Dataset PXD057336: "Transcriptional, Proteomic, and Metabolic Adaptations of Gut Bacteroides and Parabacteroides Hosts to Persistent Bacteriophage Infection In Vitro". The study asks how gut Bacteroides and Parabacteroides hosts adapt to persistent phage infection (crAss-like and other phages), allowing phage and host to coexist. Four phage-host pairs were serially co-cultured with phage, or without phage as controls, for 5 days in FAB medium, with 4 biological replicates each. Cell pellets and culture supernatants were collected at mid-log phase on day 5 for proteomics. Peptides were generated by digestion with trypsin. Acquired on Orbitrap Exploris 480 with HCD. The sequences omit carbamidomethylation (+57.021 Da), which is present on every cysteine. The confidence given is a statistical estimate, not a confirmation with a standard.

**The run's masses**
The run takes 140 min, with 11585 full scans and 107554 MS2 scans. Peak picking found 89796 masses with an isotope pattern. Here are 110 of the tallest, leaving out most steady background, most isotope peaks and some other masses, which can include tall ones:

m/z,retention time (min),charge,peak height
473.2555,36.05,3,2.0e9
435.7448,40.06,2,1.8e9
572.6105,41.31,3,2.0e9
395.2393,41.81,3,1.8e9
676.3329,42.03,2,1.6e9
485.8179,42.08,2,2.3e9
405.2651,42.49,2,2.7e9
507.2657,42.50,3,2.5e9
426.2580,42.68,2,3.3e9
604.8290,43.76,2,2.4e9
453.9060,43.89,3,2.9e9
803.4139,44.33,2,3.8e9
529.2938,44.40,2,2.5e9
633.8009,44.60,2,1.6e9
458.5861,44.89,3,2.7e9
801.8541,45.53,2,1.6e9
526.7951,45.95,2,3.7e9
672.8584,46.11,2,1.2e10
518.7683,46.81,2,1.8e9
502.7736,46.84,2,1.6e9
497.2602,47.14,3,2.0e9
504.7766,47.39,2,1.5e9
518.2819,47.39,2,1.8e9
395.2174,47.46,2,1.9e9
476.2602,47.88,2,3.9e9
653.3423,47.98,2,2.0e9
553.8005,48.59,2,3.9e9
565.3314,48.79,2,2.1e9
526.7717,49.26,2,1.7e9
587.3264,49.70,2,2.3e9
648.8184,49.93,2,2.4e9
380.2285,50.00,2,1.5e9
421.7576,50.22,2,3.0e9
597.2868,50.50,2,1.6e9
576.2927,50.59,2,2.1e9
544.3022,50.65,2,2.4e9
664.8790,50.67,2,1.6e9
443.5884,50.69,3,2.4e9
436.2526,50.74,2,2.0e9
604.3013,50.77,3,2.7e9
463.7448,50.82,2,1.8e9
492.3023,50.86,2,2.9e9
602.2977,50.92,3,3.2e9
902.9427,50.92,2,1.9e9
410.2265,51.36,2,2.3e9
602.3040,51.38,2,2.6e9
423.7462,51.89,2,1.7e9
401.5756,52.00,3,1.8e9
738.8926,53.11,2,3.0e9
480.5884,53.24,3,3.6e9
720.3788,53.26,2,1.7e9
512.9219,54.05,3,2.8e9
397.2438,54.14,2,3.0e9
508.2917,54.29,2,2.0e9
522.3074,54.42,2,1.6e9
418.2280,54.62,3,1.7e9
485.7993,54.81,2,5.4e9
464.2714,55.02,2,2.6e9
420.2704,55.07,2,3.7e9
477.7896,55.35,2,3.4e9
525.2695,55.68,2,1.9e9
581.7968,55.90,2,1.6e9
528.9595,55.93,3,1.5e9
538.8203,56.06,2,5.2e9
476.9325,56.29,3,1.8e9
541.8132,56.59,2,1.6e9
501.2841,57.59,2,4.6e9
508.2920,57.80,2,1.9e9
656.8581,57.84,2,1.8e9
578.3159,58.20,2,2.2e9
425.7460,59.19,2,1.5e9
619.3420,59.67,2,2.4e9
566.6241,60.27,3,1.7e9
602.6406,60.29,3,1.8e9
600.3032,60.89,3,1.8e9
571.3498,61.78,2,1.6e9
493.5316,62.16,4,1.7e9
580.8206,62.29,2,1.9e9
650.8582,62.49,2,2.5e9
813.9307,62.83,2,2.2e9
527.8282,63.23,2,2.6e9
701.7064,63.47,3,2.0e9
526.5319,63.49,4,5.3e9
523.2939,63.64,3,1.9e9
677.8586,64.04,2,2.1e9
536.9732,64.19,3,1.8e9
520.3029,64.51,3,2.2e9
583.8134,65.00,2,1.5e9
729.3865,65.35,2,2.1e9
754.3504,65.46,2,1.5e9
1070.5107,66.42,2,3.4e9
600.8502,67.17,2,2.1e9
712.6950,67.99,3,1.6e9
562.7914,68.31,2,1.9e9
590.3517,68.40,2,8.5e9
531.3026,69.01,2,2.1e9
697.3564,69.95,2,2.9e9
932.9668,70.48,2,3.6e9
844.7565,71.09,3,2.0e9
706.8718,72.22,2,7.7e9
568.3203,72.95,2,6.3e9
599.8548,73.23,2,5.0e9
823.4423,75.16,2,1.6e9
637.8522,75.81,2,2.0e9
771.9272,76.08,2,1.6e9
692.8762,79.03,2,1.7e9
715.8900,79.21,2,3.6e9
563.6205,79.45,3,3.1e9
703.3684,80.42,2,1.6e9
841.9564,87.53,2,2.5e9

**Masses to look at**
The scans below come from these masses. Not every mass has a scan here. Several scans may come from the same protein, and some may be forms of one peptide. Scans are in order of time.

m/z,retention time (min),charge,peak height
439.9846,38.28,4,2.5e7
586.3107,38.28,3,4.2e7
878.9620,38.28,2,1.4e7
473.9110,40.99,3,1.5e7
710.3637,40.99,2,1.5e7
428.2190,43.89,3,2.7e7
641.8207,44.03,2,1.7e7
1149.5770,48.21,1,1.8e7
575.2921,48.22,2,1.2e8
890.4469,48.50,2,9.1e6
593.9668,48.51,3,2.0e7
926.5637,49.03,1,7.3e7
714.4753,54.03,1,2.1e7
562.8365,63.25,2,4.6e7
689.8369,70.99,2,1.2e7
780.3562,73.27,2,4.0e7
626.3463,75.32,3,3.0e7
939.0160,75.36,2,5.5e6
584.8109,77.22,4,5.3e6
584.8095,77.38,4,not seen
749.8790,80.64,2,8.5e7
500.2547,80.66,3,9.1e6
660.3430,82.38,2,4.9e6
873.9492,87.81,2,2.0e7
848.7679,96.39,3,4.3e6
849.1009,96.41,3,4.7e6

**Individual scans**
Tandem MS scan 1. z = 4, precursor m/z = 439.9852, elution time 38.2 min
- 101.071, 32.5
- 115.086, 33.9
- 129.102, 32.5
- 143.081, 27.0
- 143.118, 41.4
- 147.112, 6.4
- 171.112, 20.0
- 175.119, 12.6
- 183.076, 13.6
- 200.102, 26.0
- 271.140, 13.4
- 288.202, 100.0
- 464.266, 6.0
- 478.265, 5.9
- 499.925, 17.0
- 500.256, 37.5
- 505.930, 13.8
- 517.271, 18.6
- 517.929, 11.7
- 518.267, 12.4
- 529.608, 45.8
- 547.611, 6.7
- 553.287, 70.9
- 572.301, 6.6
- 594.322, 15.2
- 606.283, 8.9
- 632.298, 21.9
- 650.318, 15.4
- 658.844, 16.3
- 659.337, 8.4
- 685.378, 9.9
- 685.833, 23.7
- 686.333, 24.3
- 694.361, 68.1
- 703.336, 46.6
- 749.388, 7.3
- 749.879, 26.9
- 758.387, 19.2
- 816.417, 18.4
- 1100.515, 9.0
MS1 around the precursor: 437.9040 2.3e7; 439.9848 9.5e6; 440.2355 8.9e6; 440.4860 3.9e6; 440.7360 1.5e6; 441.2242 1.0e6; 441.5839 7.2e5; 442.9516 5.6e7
Peak identities: 101.071 immonium Q, 115.086 AA-CO internal, 143.081 AA internal, 143.118 a2, 171.112 b2, 175.119 y1, 200.102 AQ internal, 271.140 AAQ internal, 288.202 y2, 505.930 y13 3+, 517.271 y4, 529.608 y14 3+, 553.287 y15 3+, 594.322 y10 2+, 632.298 y5, 658.844 y11 2+, 694.361 y12 2+, 703.336 y6, 749.388 y13-H2O 2+, 749.879 y13-NH3 2+, 758.387 y13 2+, 816.417 y7
Peptide matches:
1. VAAQAEKDKLADNDIR, 0.99

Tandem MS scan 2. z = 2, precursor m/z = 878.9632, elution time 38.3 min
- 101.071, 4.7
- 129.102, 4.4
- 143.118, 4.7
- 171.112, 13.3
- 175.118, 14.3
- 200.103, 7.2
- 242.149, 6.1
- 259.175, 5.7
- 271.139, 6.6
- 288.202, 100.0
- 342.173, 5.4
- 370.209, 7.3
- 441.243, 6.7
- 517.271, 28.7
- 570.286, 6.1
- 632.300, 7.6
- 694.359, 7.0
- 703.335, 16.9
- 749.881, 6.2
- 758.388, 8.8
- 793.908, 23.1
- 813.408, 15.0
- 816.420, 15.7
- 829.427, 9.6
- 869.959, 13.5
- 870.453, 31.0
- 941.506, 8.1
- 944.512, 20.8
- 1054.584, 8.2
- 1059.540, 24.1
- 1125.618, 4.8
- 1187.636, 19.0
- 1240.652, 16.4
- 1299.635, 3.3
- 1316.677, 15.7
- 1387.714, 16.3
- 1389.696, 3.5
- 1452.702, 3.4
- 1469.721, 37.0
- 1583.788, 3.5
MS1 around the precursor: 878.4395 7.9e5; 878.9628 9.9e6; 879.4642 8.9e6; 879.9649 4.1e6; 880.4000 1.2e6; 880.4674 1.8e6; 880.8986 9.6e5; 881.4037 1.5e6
Same neutral mass as scan 1, at another charge and at about the same time. The peaks in common include scan 1's y1, y2, y4, y5, y6, y7, y12 2+ and y13 2+.
Peak identities: 101.071 immonium Q, 143.118 a2, 171.112 b2, 175.118 y1, 200.103 AQ internal, 242.149 b3, 271.139 AAQ internal, 288.202 y2, 370.209 b4, 441.243 b5, 517.271 y4, 570.286 b6, 632.300 y5, 694.359 y12 2+, 703.335 y6, 749.881 y13-NH3 2+, 758.388 y13 2+, 793.908 y14 2+, 813.408 b8, 816.420 y7, 829.427 y15 2+, 869.959 parent-H2O 2+, 870.453 parent-NH3 2+, 941.506 b9, 944.512 y8, 1054.584 b10, 1059.540 y9, 1125.618 b11, 1187.636 y10, 1240.652 b12, 1316.677 y11, 1387.714 y12, 1452.702 b14-NH3, 1469.721 b14
Peptide matches:
1. VAAQAEKDKLADNDIR, 0.99

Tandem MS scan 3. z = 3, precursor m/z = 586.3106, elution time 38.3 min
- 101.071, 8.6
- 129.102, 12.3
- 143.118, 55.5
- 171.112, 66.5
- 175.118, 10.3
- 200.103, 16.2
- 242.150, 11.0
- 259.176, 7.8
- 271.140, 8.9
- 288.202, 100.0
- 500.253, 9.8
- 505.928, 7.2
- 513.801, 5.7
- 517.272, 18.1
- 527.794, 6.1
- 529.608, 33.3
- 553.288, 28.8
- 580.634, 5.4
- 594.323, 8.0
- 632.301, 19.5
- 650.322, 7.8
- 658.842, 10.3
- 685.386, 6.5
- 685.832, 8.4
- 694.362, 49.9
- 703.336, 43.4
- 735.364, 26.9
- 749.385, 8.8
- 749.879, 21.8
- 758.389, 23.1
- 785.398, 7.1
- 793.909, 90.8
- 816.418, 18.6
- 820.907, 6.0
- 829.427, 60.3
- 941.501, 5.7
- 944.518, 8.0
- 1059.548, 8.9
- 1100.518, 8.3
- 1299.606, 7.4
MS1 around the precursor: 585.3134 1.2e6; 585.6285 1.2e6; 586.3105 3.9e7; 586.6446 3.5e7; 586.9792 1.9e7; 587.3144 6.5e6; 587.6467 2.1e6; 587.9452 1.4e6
Same neutral mass as scan 1, in a different charge state and at about the same time. Shared peaks include that scan's y7, y10 2+, y11 2+, y12 2+, y13 2+, y13 3+, y14 3+ and y15 3+.
Peak identities: 101.071 immonium Q, 143.118 a2, 171.112 b2, 175.118 y1, 200.103 AQ internal, 242.150 b3, 271.140 AAQ internal, 288.202 y2, 505.928 y13 3+, 517.272 y4, 527.794 b10 2+, 529.608 y14 3+, 553.288 y15 3+, 580.634 parent-NH3 3+, 594.323 y10 2+, 632.301 y5, 650.322 y11-NH3 2+, 658.842 y11 2+, 694.362 y12 2+, 703.336 y6, 735.364 b14 2+, 749.385 y13-H2O 2+, 749.879 y13-NH3 2+, 758.389 y13 2+, 785.398 y14-NH3 2+, 793.909 y14 2+, 816.418 y7, 820.907 y15-NH3 2+, 829.427 y15 2+, 941.501 b9, 944.518 y8, 1059.548 y9
Peptide matches:
1. VAAQAEKDKLADNDIR, 0.99

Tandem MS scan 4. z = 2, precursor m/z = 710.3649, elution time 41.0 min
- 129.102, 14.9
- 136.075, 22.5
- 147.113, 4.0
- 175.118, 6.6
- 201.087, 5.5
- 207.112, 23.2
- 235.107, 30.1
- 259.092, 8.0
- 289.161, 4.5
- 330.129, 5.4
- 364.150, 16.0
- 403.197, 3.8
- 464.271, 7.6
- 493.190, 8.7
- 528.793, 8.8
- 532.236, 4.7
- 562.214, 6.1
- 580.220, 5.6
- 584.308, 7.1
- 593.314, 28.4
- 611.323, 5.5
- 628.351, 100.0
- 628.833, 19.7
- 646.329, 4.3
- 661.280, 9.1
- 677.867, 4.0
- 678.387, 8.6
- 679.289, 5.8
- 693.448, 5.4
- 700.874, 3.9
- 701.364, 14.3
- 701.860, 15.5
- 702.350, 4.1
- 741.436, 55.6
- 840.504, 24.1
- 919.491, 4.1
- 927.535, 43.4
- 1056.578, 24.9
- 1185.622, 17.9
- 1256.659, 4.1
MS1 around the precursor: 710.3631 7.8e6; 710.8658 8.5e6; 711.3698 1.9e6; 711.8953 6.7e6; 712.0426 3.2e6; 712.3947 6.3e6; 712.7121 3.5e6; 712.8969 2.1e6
Peak identities: 136.075 immonium Y, 175.118 y1, 201.087 AE internal, 207.112 a2, 235.107 b2, 259.092 EE internal, 289.161 y2, 330.129 AEE internal, 364.150 b3, 464.271 y8 2+, 493.190 b4, 528.793 y9 2+, 562.214 b5-H2O, 580.220 b5, 584.308 y10-H2O 2+, 593.314 y10 2+, 611.323 y5-NH3, 628.351 y5, 628.833 y11 2+, 661.280 b6-H2O, 679.289 b6, 701.364 parent-H2O 2+, 701.860 parent-H2O 2+ iso1, 741.436 y6, 840.504 y7, 927.535 y8, 1056.578 y9, 1185.622 y10, 1256.659 y11
Peptide matches:
1. YAEESVLPNKNR, 0.99

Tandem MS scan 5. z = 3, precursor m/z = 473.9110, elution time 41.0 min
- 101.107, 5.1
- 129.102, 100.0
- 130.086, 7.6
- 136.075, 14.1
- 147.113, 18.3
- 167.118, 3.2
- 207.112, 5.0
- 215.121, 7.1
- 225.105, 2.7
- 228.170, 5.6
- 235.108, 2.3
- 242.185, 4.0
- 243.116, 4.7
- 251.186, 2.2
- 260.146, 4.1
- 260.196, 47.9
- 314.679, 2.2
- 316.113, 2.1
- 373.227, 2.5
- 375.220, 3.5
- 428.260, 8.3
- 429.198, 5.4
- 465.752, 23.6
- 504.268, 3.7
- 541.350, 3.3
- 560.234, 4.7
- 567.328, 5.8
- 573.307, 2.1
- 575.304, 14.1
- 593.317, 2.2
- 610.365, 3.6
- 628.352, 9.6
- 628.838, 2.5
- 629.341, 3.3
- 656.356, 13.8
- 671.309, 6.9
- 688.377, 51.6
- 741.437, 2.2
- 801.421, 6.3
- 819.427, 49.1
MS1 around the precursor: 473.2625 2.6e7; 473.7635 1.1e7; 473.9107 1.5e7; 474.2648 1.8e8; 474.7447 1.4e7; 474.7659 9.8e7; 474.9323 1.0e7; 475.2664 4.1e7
Same neutral mass as scan 4, in a different charge state and at about the same time. Shared peaks include that scan's b2, y5, y6, y10 2+ and y11 2+.
Peak identities: 101.107 immonium K, 136.075 immonium Y, 207.112 a2, 235.108 b2, 314.679 y5 2+, 593.317 y10 2+, 628.352 y5, 628.838 y11 2+, 629.341 y11 2+ iso1, 741.437 y6
Peptide matches:
1. YAEESVLPNKNR, 0.90

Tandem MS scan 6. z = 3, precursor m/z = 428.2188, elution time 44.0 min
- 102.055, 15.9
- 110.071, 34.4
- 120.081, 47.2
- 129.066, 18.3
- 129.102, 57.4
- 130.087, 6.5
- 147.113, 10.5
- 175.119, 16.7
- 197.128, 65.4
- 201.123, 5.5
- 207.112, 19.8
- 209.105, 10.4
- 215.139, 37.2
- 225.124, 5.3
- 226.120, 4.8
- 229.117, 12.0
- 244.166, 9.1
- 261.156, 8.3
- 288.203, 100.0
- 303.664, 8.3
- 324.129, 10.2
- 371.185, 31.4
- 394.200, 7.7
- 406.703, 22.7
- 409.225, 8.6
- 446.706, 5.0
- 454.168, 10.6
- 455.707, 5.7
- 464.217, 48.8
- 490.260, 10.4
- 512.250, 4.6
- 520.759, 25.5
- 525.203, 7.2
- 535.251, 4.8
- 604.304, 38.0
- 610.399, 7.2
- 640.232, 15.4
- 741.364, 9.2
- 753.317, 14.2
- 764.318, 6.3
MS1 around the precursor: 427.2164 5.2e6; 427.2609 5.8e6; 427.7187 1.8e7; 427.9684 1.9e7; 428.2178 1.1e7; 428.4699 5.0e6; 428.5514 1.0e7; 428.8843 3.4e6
Peak identities: 102.055 a1, 110.071 immonium H, 175.119 y1, 201.123 LD-CO internal, 209.105 AH internal, 215.139 a2, 225.124 b2-H2O, 229.117 LD internal, 288.203 y2, 324.129 DAH internal, 371.185 y6 2+, 406.703 y7 2+, 454.168 HNSD internal, 455.707 y8-NH3 2+, 464.217 y8 2+, 490.260 y4, 512.250 y9-NH3 2+, 520.759 y9 2+, 604.304 y5, 741.364 y6
Peptide matches:
1. EILDAHNSDIR, 0.99

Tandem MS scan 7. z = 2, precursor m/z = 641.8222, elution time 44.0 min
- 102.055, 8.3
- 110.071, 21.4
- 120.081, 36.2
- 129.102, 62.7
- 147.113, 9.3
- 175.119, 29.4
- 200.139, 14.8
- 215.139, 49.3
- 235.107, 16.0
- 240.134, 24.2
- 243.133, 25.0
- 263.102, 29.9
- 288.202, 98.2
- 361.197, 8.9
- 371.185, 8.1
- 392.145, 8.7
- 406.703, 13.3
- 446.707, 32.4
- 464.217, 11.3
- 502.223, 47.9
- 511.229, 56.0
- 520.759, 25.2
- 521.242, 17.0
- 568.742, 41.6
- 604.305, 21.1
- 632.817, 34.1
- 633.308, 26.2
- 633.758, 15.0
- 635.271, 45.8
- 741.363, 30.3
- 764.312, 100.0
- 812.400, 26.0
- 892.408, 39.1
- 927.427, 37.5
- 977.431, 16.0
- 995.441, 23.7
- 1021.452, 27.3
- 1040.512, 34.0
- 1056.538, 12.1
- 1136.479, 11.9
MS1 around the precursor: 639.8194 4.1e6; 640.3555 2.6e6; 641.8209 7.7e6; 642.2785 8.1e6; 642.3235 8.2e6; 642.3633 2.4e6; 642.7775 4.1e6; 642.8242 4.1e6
The same neutral mass as scan 6, in a different charge state and at about the same time. The peaks in common include that scan's y1, y2, y5, y6, y6 2+, y7 2+, y8 2+ and y9 2+.
Peak identities: 102.055 a1, 110.071 immonium H, 175.119 y1, 215.139 a2, 243.133 b2, 288.202 y2, 371.185 y6 2+, 406.703 y7 2+, 464.217 y8 2+, 520.759 y9 2+, 604.305 y5, 632.817 parent-H2O 2+, 633.308 parent-NH3 2+, 741.363 y6, 812.400 y7, 927.427 y8, 977.431 b9-H2O, 995.441 b9, 1040.512 y9
Peptide matches:
1. EILDAHNSDIR, 0.99

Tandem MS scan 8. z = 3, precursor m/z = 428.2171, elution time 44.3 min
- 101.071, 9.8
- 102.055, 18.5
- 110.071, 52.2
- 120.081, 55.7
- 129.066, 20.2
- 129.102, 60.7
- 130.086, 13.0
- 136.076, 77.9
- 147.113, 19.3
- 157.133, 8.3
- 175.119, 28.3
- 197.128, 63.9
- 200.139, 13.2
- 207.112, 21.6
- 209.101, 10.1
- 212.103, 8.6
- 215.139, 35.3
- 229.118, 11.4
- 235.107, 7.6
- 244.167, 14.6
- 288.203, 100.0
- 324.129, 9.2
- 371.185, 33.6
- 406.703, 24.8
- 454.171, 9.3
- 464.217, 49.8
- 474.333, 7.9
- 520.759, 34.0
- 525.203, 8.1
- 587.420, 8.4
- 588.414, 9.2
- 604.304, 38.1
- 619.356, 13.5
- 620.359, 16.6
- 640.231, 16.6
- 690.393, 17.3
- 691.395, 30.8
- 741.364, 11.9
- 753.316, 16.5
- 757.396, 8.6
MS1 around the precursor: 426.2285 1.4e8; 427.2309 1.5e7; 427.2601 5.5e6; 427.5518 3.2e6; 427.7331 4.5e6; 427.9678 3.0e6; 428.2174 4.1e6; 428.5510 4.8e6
Same neutral mass as scan 7, at another charge and at about the same time. The peaks in common include scan 7's y1, y2, y5, y6, y6 2+, y7 2+, y8 2+ and y9 2+.
Peak identities: 102.055 a1, 110.071 immonium H, 175.119 y1, 209.101 AH internal, 215.139 a2, 229.118 LD internal, 288.203 y2, 324.129 DAH internal, 371.185 y6 2+, 406.703 y7 2+, 454.171 HNSD internal, 464.217 y8 2+, 520.759 y9 2+, 604.304 y5, 741.364 y6
Peptide matches:
1. EILDAHNSDIR, 0.99

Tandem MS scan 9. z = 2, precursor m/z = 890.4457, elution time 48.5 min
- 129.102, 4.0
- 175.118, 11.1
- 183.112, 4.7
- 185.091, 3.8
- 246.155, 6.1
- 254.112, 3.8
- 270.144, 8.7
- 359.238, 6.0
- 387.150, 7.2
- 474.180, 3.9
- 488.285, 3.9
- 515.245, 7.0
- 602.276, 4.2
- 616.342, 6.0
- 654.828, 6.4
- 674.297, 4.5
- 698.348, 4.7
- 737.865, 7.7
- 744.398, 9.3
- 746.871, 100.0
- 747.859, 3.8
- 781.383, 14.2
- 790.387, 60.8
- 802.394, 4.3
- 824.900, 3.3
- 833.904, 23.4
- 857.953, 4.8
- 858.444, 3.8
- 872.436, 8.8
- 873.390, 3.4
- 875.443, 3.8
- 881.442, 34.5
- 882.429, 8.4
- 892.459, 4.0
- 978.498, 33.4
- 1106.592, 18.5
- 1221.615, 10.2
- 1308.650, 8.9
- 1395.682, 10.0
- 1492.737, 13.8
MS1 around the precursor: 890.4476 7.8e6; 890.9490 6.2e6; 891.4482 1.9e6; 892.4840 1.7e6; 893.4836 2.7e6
Peak identities: 175.118 y1, 183.112 b2-H2O, 185.091 SP internal, 246.155 y2, 270.144 b3-H2O, 359.238 y3, 387.150 PSSD internal, 488.285 y4, 515.245 PSSDK internal, 602.276 PSSDKS internal, 616.342 y5, 654.828 y11 2+, 674.297 b7, 698.348 y12 2+, 737.865 y13-H2O 2+, 744.398 y6, 746.871 y13 2+, 781.383 y14-H2O 2+, 790.387 y14 2+, 802.394 b8, 824.900 y15-H2O 2+, 833.904 y15 2+, 881.442 parent-H2O 2+, 978.498 y8, 1106.592 y9, 1221.615 y10, 1308.650 y11, 1395.682 y12, 1492.737 y13
Peptide matches:
1. LSSPSSDKSFQQEIAR, 0.99

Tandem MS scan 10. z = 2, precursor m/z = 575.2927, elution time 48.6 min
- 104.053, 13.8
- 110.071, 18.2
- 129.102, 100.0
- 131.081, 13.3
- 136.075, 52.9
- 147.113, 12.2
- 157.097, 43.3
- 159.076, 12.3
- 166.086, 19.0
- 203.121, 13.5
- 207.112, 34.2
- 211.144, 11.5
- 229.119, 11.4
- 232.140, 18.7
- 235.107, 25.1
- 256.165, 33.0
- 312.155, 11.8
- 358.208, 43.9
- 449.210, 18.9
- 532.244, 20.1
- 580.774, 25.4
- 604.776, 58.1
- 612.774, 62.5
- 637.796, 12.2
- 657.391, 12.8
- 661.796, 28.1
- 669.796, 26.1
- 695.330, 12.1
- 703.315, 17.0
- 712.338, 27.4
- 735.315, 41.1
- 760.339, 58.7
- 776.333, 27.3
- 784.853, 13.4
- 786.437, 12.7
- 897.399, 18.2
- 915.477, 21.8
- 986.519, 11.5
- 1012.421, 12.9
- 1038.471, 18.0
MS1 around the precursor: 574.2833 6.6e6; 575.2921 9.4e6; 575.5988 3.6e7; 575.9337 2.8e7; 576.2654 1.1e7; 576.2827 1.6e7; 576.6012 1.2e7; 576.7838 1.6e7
Relative to scan 4, the neutral mass is about 270.14 Da lighter. The peaks in common include that scan's b2. Shifted by that mass: scan 4's y5 to 358.208 (y3 here), y8 to 657.391 (y6 here), y9 to 786.437 (y7 here), y10 to 915.477 (y8 here), y11 to 986.519 (y9 here).
Peak identities: 129.102 y1-H2O, 136.075 immonium Y, 147.113 y1, 207.112 a2, 235.107 b2, 358.208 y3, 657.391 y6, 786.437 y7, 915.477 y8, 986.519 y9
Peptide matches:
1. YAEESVLPNK, 0.99
Further peaks fit a co-eluting peptide: GVVM[Oxidation]NPVDHPMGGGEGR (3+), giving 157.097 b2, 232.140 y2, 256.165 b3, 532.244 y6, 760.339 y8, 897.399 y9, 1012.421 y10

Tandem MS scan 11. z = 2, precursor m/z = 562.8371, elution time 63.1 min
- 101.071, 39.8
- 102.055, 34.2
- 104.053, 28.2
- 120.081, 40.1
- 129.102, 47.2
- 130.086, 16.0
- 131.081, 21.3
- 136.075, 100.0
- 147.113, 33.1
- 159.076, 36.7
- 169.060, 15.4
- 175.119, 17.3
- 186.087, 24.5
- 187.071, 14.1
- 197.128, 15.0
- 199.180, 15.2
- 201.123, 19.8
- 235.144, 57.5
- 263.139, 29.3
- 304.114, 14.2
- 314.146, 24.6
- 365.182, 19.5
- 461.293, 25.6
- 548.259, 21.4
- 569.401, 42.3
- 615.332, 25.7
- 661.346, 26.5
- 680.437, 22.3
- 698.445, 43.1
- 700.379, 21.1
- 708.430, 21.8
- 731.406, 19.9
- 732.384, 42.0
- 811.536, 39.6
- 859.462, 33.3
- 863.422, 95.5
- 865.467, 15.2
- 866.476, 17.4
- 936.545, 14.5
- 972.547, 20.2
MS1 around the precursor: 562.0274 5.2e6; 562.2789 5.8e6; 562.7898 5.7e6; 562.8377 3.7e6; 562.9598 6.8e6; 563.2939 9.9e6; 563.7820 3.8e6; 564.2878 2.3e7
Peak identities: 101.071 immonium Q, 102.055 immonium E, 129.102 y1-H2O, 130.086 y1-NH3, 147.113 y1, 169.060 b2-NH3, 186.087 b2, 314.146 b3, 461.293 y8-H2O 2+, 569.401 y5, 680.437 y6-H2O, 698.445 y6, 811.536 y7
Peptide matches:
1. ANQIEPVLLK, 0.99

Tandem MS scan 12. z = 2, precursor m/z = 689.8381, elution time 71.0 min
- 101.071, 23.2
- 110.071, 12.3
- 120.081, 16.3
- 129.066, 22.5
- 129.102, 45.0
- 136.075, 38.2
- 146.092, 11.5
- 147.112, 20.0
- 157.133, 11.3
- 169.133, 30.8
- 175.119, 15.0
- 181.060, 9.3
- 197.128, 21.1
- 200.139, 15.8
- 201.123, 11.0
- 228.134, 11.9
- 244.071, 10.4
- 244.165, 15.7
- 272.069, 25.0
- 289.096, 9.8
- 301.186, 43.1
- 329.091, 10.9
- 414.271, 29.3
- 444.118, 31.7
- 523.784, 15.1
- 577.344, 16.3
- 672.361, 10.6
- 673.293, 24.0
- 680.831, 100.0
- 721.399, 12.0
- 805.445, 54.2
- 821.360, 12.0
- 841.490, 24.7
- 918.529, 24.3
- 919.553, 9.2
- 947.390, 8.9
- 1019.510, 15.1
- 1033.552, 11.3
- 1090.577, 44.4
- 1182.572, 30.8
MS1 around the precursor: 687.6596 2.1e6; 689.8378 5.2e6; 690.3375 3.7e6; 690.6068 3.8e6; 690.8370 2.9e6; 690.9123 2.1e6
Peak identities: 101.071 a1, 129.102 y1-H2O, 136.075 immonium Y, 147.112 y1, 244.165 y2, 272.069 b2-NH3, 289.096 b2, 301.186 y3, 329.091 b3-NH3, 414.271 y4, 444.118 b4-NH3, 680.831 parent-H2O 2+, 805.445 y7, 918.529 y8, 947.390 b8-H2O, 1033.552 y9, 1090.577 y10
Peptide matches:
1. QCGDIDLYIGPK, 0.99

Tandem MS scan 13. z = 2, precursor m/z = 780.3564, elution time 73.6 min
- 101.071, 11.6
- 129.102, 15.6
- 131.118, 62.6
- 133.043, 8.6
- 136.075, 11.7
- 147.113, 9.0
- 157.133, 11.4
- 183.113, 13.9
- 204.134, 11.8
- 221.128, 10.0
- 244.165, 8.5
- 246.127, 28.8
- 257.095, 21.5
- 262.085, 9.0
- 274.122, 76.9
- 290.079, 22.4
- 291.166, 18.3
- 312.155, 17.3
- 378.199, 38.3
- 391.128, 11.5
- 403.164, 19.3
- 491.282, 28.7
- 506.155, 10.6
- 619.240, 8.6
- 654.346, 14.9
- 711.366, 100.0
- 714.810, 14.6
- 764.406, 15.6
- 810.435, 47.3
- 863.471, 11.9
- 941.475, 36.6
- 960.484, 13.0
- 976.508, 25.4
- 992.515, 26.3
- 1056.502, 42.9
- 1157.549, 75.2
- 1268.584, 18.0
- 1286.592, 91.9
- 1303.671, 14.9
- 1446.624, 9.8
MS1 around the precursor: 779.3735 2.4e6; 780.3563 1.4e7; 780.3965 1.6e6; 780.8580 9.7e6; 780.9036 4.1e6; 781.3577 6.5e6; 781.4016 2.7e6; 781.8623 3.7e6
Peak identities: 129.102 y1-H2O, 133.043 immonium C(cam), 136.075 immonium Y, 147.113 y1, 204.134 y2, 246.127 a2, 262.085 CE-CO internal, 274.122 b2, 290.079 CE internal, 291.166 y3, 378.199 y4, 391.128 CET internal, 403.164 b3, 491.282 y5, 506.155 CETD internal, 619.240 b5, 654.346 y6, 711.366 y7, 714.810 y13-H2O 2+, 810.435 y8, 941.475 y9, 1056.502 y10, 1157.549 y11, 1268.584 y12-H2O, 1286.592 y12, 1446.624 y13
Peptide matches:
1. LCETDMVGYLSSGK, 0.99

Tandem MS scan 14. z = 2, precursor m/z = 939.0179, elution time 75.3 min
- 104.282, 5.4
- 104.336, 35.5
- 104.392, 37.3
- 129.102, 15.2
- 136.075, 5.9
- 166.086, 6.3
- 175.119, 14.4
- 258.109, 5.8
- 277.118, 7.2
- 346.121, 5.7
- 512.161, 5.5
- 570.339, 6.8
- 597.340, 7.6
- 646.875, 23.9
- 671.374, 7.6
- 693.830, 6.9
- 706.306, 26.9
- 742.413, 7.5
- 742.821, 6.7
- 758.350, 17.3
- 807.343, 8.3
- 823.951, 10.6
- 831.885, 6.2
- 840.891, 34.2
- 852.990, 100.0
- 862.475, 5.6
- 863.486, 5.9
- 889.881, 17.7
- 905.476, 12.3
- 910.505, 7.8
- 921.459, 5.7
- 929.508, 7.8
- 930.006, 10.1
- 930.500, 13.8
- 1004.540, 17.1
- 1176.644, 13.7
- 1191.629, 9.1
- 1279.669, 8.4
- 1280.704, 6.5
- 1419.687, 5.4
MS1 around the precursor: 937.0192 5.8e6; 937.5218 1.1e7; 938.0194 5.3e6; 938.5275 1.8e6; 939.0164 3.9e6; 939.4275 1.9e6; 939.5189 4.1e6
Peak identities: 175.119 y1, 570.339 y5, 597.340 y10 2+, 646.875 y11 2+, 852.990 y15 2+, 910.505 y16 2+, 930.006 parent-H2O 2+, 930.500 parent-NH3 2+, 1176.644 y10-NH3
Peptide matches:
1. GDLGIEVPQERIPGIQR, 0.90

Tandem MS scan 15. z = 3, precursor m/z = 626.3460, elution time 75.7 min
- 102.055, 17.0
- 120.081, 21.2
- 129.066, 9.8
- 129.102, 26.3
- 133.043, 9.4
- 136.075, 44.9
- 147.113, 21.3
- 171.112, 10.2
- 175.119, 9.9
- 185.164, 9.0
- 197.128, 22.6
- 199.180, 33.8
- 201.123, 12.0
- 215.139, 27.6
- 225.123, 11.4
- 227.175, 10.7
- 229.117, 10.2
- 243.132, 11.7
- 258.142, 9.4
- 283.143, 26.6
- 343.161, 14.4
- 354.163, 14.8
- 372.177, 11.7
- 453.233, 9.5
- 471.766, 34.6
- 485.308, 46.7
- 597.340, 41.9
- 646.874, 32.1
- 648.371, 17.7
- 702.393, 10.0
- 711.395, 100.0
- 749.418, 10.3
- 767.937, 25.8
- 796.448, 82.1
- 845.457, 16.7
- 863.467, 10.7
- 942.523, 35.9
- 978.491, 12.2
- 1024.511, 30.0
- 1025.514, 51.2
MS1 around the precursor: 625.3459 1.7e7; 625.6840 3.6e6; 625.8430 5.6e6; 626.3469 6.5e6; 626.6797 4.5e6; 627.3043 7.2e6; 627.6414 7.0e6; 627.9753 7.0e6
Same neutral mass as scan 14, in a different charge state and at about the same time. Shared peaks include that scan's y1, y10 2+ and y11 2+.
Peak identities: 102.055 immonium E, 175.119 y1, 258.142 a3, 343.161 b4, 597.340 y10 2+, 646.874 y11 2+, 702.393 y12-H2O 2+, 711.395 y12 2+, 767.937 y13 2+, 796.448 y14 2+
Peptide matches:
1. GDLGIEVPQERIPGIQR, 0.90
Further peaks fit a co-eluting peptide: EIEVLGTCDNTYPLQK (3+), giving 147.113 y1, 243.132 b2, 372.177 b3, 485.308 y4, 648.371 y5, 749.418 y6, 863.467 y7, 978.491 y8

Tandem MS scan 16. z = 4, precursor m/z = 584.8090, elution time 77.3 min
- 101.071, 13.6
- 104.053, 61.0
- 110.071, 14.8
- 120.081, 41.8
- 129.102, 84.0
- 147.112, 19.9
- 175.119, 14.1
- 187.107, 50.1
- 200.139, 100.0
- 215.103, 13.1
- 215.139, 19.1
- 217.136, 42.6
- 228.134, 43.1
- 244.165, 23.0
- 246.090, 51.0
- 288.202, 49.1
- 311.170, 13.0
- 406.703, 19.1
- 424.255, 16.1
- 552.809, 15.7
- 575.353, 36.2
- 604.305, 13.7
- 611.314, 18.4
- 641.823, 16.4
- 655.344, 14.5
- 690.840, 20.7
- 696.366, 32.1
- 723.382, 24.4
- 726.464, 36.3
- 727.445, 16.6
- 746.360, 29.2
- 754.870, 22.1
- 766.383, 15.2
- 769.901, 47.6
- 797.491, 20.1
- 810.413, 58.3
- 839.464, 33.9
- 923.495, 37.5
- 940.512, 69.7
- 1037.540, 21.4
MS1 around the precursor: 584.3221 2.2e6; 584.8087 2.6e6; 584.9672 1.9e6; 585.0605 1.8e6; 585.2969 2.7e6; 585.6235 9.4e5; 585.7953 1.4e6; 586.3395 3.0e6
Against scan 6, the neutral mass is about 1053.57 Da heavier. Recurring here: scan 6's y1, y2, y5 and y7 2+.
Peak identities: 101.071 immonium Q, 110.071 immonium H, 175.119 y1, 288.202 y2, 406.703 y7 2+, 604.305 y5, 641.823 y11 2+
Peptide matches:
1. NKQDVLDIKEILDAHNSDIR, 0.90
Further peaks fit a co-eluting peptide: MNISYNWLK (2+), giving 147.112 y1, 246.090 b2, 723.382 y5, 810.413 y6, 923.495 y7, 1037.540 y8

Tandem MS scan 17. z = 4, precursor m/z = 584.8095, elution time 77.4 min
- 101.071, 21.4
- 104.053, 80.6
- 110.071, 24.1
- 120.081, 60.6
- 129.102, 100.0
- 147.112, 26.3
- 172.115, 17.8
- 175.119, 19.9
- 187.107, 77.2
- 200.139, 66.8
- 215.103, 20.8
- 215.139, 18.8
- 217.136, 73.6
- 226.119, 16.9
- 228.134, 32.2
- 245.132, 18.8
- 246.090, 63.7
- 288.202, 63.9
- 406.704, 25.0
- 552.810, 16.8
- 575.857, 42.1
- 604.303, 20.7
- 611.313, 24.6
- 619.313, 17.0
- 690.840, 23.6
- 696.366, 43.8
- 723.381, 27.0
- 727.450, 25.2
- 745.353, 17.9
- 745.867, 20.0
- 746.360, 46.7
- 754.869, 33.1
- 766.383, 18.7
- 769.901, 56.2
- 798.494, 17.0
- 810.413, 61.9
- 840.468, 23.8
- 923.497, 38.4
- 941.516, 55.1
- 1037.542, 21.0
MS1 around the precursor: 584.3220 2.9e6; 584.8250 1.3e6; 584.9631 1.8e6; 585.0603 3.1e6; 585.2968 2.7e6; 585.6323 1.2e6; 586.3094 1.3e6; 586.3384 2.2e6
The same precursor as scan 16 and at about the same time. Recurring here: scan 16's y1, y2, y5 and y7 2+.
Peak identities: 101.071 immonium Q, 110.071 immonium H, 175.119 y1, 226.119 b2-NH3, 288.202 y2, 406.704 y7 2+, 604.303 y5, 1037.542 b9-NH3
Peptide matches:
1. NKQDVLDIKEILDAHNSDIR, 0.60

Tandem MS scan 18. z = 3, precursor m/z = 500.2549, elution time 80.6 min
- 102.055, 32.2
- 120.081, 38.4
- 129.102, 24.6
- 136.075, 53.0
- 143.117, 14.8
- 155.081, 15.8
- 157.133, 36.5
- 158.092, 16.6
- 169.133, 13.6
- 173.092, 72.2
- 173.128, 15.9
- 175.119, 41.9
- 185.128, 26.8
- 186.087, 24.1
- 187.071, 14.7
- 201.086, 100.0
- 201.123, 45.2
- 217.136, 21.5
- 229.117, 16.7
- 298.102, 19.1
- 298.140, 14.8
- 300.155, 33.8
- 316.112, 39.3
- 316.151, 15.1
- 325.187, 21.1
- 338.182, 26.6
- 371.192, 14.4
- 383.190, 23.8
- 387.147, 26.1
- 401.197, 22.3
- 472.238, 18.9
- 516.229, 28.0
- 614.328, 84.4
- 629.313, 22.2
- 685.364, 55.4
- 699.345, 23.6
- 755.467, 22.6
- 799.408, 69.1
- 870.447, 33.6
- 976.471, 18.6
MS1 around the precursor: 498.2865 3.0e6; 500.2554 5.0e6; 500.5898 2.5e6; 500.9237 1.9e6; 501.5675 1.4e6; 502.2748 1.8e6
Peak identities: 102.055 immonium E, 136.075 immonium Y, 157.133 IA-CO internal, 158.092 y1-NH3, 173.092 a2, 173.128 VT-CO internal, 175.119 y1, 185.128 IA internal, 186.087 AN internal, 201.086 b2, 201.123 VT internal, 229.117 EV internal, 298.140 VTD-H2O internal, 300.155 b3, 316.151 VTD internal, 338.182 y2, 383.190 b4-H2O, 516.229 b5, 614.328 y4, 629.313 b6, 685.364 y5, 799.408 y6, 870.447 y7
Peptide matches:
1. AEVTDIANAIYYR, 0.99

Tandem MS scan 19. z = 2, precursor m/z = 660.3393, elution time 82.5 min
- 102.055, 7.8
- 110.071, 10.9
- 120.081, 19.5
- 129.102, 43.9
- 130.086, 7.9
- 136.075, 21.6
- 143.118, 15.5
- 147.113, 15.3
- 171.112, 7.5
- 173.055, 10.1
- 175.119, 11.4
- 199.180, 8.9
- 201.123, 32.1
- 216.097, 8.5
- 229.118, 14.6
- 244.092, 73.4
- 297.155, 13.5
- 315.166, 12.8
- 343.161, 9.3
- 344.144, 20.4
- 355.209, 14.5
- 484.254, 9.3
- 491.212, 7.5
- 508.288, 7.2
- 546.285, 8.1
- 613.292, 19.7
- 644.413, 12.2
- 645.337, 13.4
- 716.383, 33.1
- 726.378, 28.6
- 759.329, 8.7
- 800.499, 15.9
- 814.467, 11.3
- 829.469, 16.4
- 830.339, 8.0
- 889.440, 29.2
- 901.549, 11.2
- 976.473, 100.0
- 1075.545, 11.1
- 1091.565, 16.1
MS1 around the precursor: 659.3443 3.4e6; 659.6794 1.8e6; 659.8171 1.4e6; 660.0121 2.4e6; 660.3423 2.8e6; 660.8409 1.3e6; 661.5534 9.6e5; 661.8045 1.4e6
Peak identities: 110.071 immonium H, 120.081 immonium F, 175.119 y1, 201.123 a2, 229.118 b2, 344.144 b3, 491.212 b4, 508.288 y4, 546.285 y9 2+, 716.383 y6, 829.469 y7, 1091.565 y9
Peptide matches:
1. DIDFIAHSFVR, 0.75
2. DLDFIAHSFVR, 0.20

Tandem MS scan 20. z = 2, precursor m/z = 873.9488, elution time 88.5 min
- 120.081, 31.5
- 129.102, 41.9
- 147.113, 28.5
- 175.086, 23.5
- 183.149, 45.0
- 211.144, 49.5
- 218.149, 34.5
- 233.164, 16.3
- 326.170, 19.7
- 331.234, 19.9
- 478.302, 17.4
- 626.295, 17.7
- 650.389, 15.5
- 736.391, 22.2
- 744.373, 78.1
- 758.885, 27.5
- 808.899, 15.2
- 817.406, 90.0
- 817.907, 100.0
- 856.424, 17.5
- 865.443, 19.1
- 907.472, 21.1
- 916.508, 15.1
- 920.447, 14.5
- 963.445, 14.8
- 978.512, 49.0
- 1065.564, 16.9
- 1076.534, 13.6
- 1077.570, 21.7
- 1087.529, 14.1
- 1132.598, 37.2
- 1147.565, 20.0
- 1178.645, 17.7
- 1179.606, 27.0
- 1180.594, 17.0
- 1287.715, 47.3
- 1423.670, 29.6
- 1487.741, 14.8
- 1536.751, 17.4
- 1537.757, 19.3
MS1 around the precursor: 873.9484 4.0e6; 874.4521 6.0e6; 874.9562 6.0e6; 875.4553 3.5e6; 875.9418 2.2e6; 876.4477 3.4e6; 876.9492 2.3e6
Peak identities: 120.081 immonium F, 129.102 y1-H2O, 147.113 y1, 183.149 a2, 211.144 b2, 218.149 y2, 326.170 PLD internal, 331.234 y3, 478.302 y4, 650.389 y6, 808.899 y15-NH3 2+, 817.406 y15 2+, 817.907 y15 2+ iso1, 865.443 parent-NH3 2+, 1065.564 y10, 1179.606 y11, 1423.670 y13, 1536.751 y14, 1537.757 y14 iso1
Peptide matches:
1. IPLDENSNDVTAFLAK, 0.99

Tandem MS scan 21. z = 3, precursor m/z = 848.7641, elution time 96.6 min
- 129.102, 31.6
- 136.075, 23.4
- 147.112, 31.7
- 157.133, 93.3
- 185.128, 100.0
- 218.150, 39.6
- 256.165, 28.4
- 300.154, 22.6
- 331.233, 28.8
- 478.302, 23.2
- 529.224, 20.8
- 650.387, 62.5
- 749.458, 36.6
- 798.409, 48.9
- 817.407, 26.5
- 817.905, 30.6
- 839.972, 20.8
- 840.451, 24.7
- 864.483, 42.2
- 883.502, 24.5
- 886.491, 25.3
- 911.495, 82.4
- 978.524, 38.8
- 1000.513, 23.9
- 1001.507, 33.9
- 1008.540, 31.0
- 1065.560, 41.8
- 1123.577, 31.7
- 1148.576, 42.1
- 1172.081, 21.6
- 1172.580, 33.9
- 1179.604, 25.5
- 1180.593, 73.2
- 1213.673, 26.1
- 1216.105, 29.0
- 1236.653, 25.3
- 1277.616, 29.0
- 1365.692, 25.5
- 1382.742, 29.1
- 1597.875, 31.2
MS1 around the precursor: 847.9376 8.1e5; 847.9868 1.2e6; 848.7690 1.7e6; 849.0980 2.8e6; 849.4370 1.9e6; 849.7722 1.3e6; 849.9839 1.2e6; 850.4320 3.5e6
Against scan 20, the neutral mass is about 797.39 Da heavier. Shared peaks include scan 20's y1, y2, y3, y4, y6, y10, y11 and y15 2+. Shifted by that mass: scan 20's b2 to 1008.540 (b9 here).
Peak identities: 129.102 y1-H2O, 147.112 y1, 157.133 a2, 185.128 b2, 218.150 y2, 300.154 b3, 331.233 y3, 478.302 y4, 529.224 b5, 650.387 y6, 749.458 y7, 798.409 b7, 817.407 y15 2+, 817.905 y15 2+ iso1, 864.483 y8, 883.502 a8, 911.495 b8, 978.524 y9, 1008.540 b9, 1065.560 y10, 1172.081 y21-NH3 2+, 1172.580 y21-NH3 2+ iso1, 1179.604 y11, 1180.593 y21 2+, 1216.105 y22 2+, 1236.653 b11, 1365.692 b12
Peptide matches:
1. LADNDIRIPLDENSNDVTAFLAK, 0.90

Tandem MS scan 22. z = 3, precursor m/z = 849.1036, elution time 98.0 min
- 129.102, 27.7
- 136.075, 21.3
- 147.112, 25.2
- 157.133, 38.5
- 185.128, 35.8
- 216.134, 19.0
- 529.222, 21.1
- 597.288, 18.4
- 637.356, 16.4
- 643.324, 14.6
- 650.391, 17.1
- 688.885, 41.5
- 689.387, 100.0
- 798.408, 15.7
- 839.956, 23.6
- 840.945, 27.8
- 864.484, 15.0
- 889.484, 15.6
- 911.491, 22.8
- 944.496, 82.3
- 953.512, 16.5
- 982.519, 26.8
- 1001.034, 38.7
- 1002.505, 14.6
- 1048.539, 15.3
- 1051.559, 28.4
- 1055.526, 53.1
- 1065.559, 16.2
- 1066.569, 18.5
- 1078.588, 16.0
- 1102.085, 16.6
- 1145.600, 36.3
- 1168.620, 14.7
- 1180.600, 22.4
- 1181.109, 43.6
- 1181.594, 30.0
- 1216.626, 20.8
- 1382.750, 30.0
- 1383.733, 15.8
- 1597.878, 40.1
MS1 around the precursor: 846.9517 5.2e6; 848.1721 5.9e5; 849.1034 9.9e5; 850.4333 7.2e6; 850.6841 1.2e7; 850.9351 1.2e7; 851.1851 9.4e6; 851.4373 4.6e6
Peak identities: 129.102 y1-H2O, 147.112 y1, 157.133 a2, 185.128 b2, 529.222 b5, 650.391 y6, 798.408 b7, 864.484 y8, 911.491 b8, 1048.539 y10-NH3, 1065.559 y10, 1066.569 y10 iso1, 1180.600 y21 2+, 1181.109 y21 2+ iso1
Peptide matches:
1. LADNDIRIPLDENSNDVTAFLAK with an M+1 precursor, 0.85

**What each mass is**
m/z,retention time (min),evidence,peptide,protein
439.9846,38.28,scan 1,VAAQAEKDKLADNDIR,pyk
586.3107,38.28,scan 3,VAAQAEKDKLADNDIR,pyk
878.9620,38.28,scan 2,VAAQAEKDKLADNDIR,pyk
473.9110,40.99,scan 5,YAEESVLPNKNR,pyk
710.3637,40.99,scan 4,YAEESVLPNKNR,pyk
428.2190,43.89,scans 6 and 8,EILDAHNSDIR,pyk
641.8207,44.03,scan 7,EILDAHNSDIR,pyk
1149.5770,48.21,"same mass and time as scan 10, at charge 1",YAEESVLPNK,pyk
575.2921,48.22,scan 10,YAEESVLPNK,pyk
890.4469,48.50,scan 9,LSSPSSDKSFQQEIAR,Nucleotidyltransferase family protein (A0A6N2XG19)
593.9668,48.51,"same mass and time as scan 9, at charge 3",LSSPSSDKSFQQEIAR,Nucleotidyltransferase family protein (A0A6N2XG19)
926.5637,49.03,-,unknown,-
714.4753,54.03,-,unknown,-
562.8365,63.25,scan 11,ANQIEPVLLK,Nucleotidyltransferase family protein (A0A6N2XG19)
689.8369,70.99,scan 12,QCGDIDLYIGPK,Nucleotidyltransferase family protein (A0A6N2XG19)
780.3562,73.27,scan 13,LCETDMVGYLSSGK,pyk
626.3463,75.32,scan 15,GDLGIEVPQERIPGIQR,pyk
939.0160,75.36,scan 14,GDLGIEVPQERIPGIQR,pyk
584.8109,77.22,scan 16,NKQDVLDIKEILDAHNSDIR,pyk
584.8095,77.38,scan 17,NKQDVLDIKEILDAHNSDIR (uncertain),"pyk, if the peptide is right"
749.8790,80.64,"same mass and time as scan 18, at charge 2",AEVTDIANAIYYR,pyk
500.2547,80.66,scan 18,AEVTDIANAIYYR,pyk
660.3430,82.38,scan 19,DIDFIAHSFVR (I or L uncertain),pyk
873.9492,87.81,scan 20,IPLDENSNDVTAFLAK,pyk
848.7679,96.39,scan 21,LADNDIRIPLDENSNDVTAFLAK,pyk
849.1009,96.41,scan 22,LADNDIRIPLDENSNDVTAFLAK with an M+1 precursor,pyk

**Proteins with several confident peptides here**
- Scans 1, 2, 3, 4, 5, 6, 7, 8, 10, 13, 14, 15, 16, 18, 19, 20, 21 and 22: 11 peptides of Pyruvate kinase (pyk, A0A6N2QYU3, Bacteroides intestinalis). These scans cover residues 181-211, 240-256, 288-300, 326-357, 440-453 and 472-483 of its 485 residues. Scan 17 may belong here too.
- Scans 9, 11 and 12: 3 peptides of Nucleotidyltransferase family protein (BILFYP9_04779, A0A6N2XG19, Bacteroides intestinalis). These scans cover residues 96-105, 120-131 and 173-188 of its 373 residues.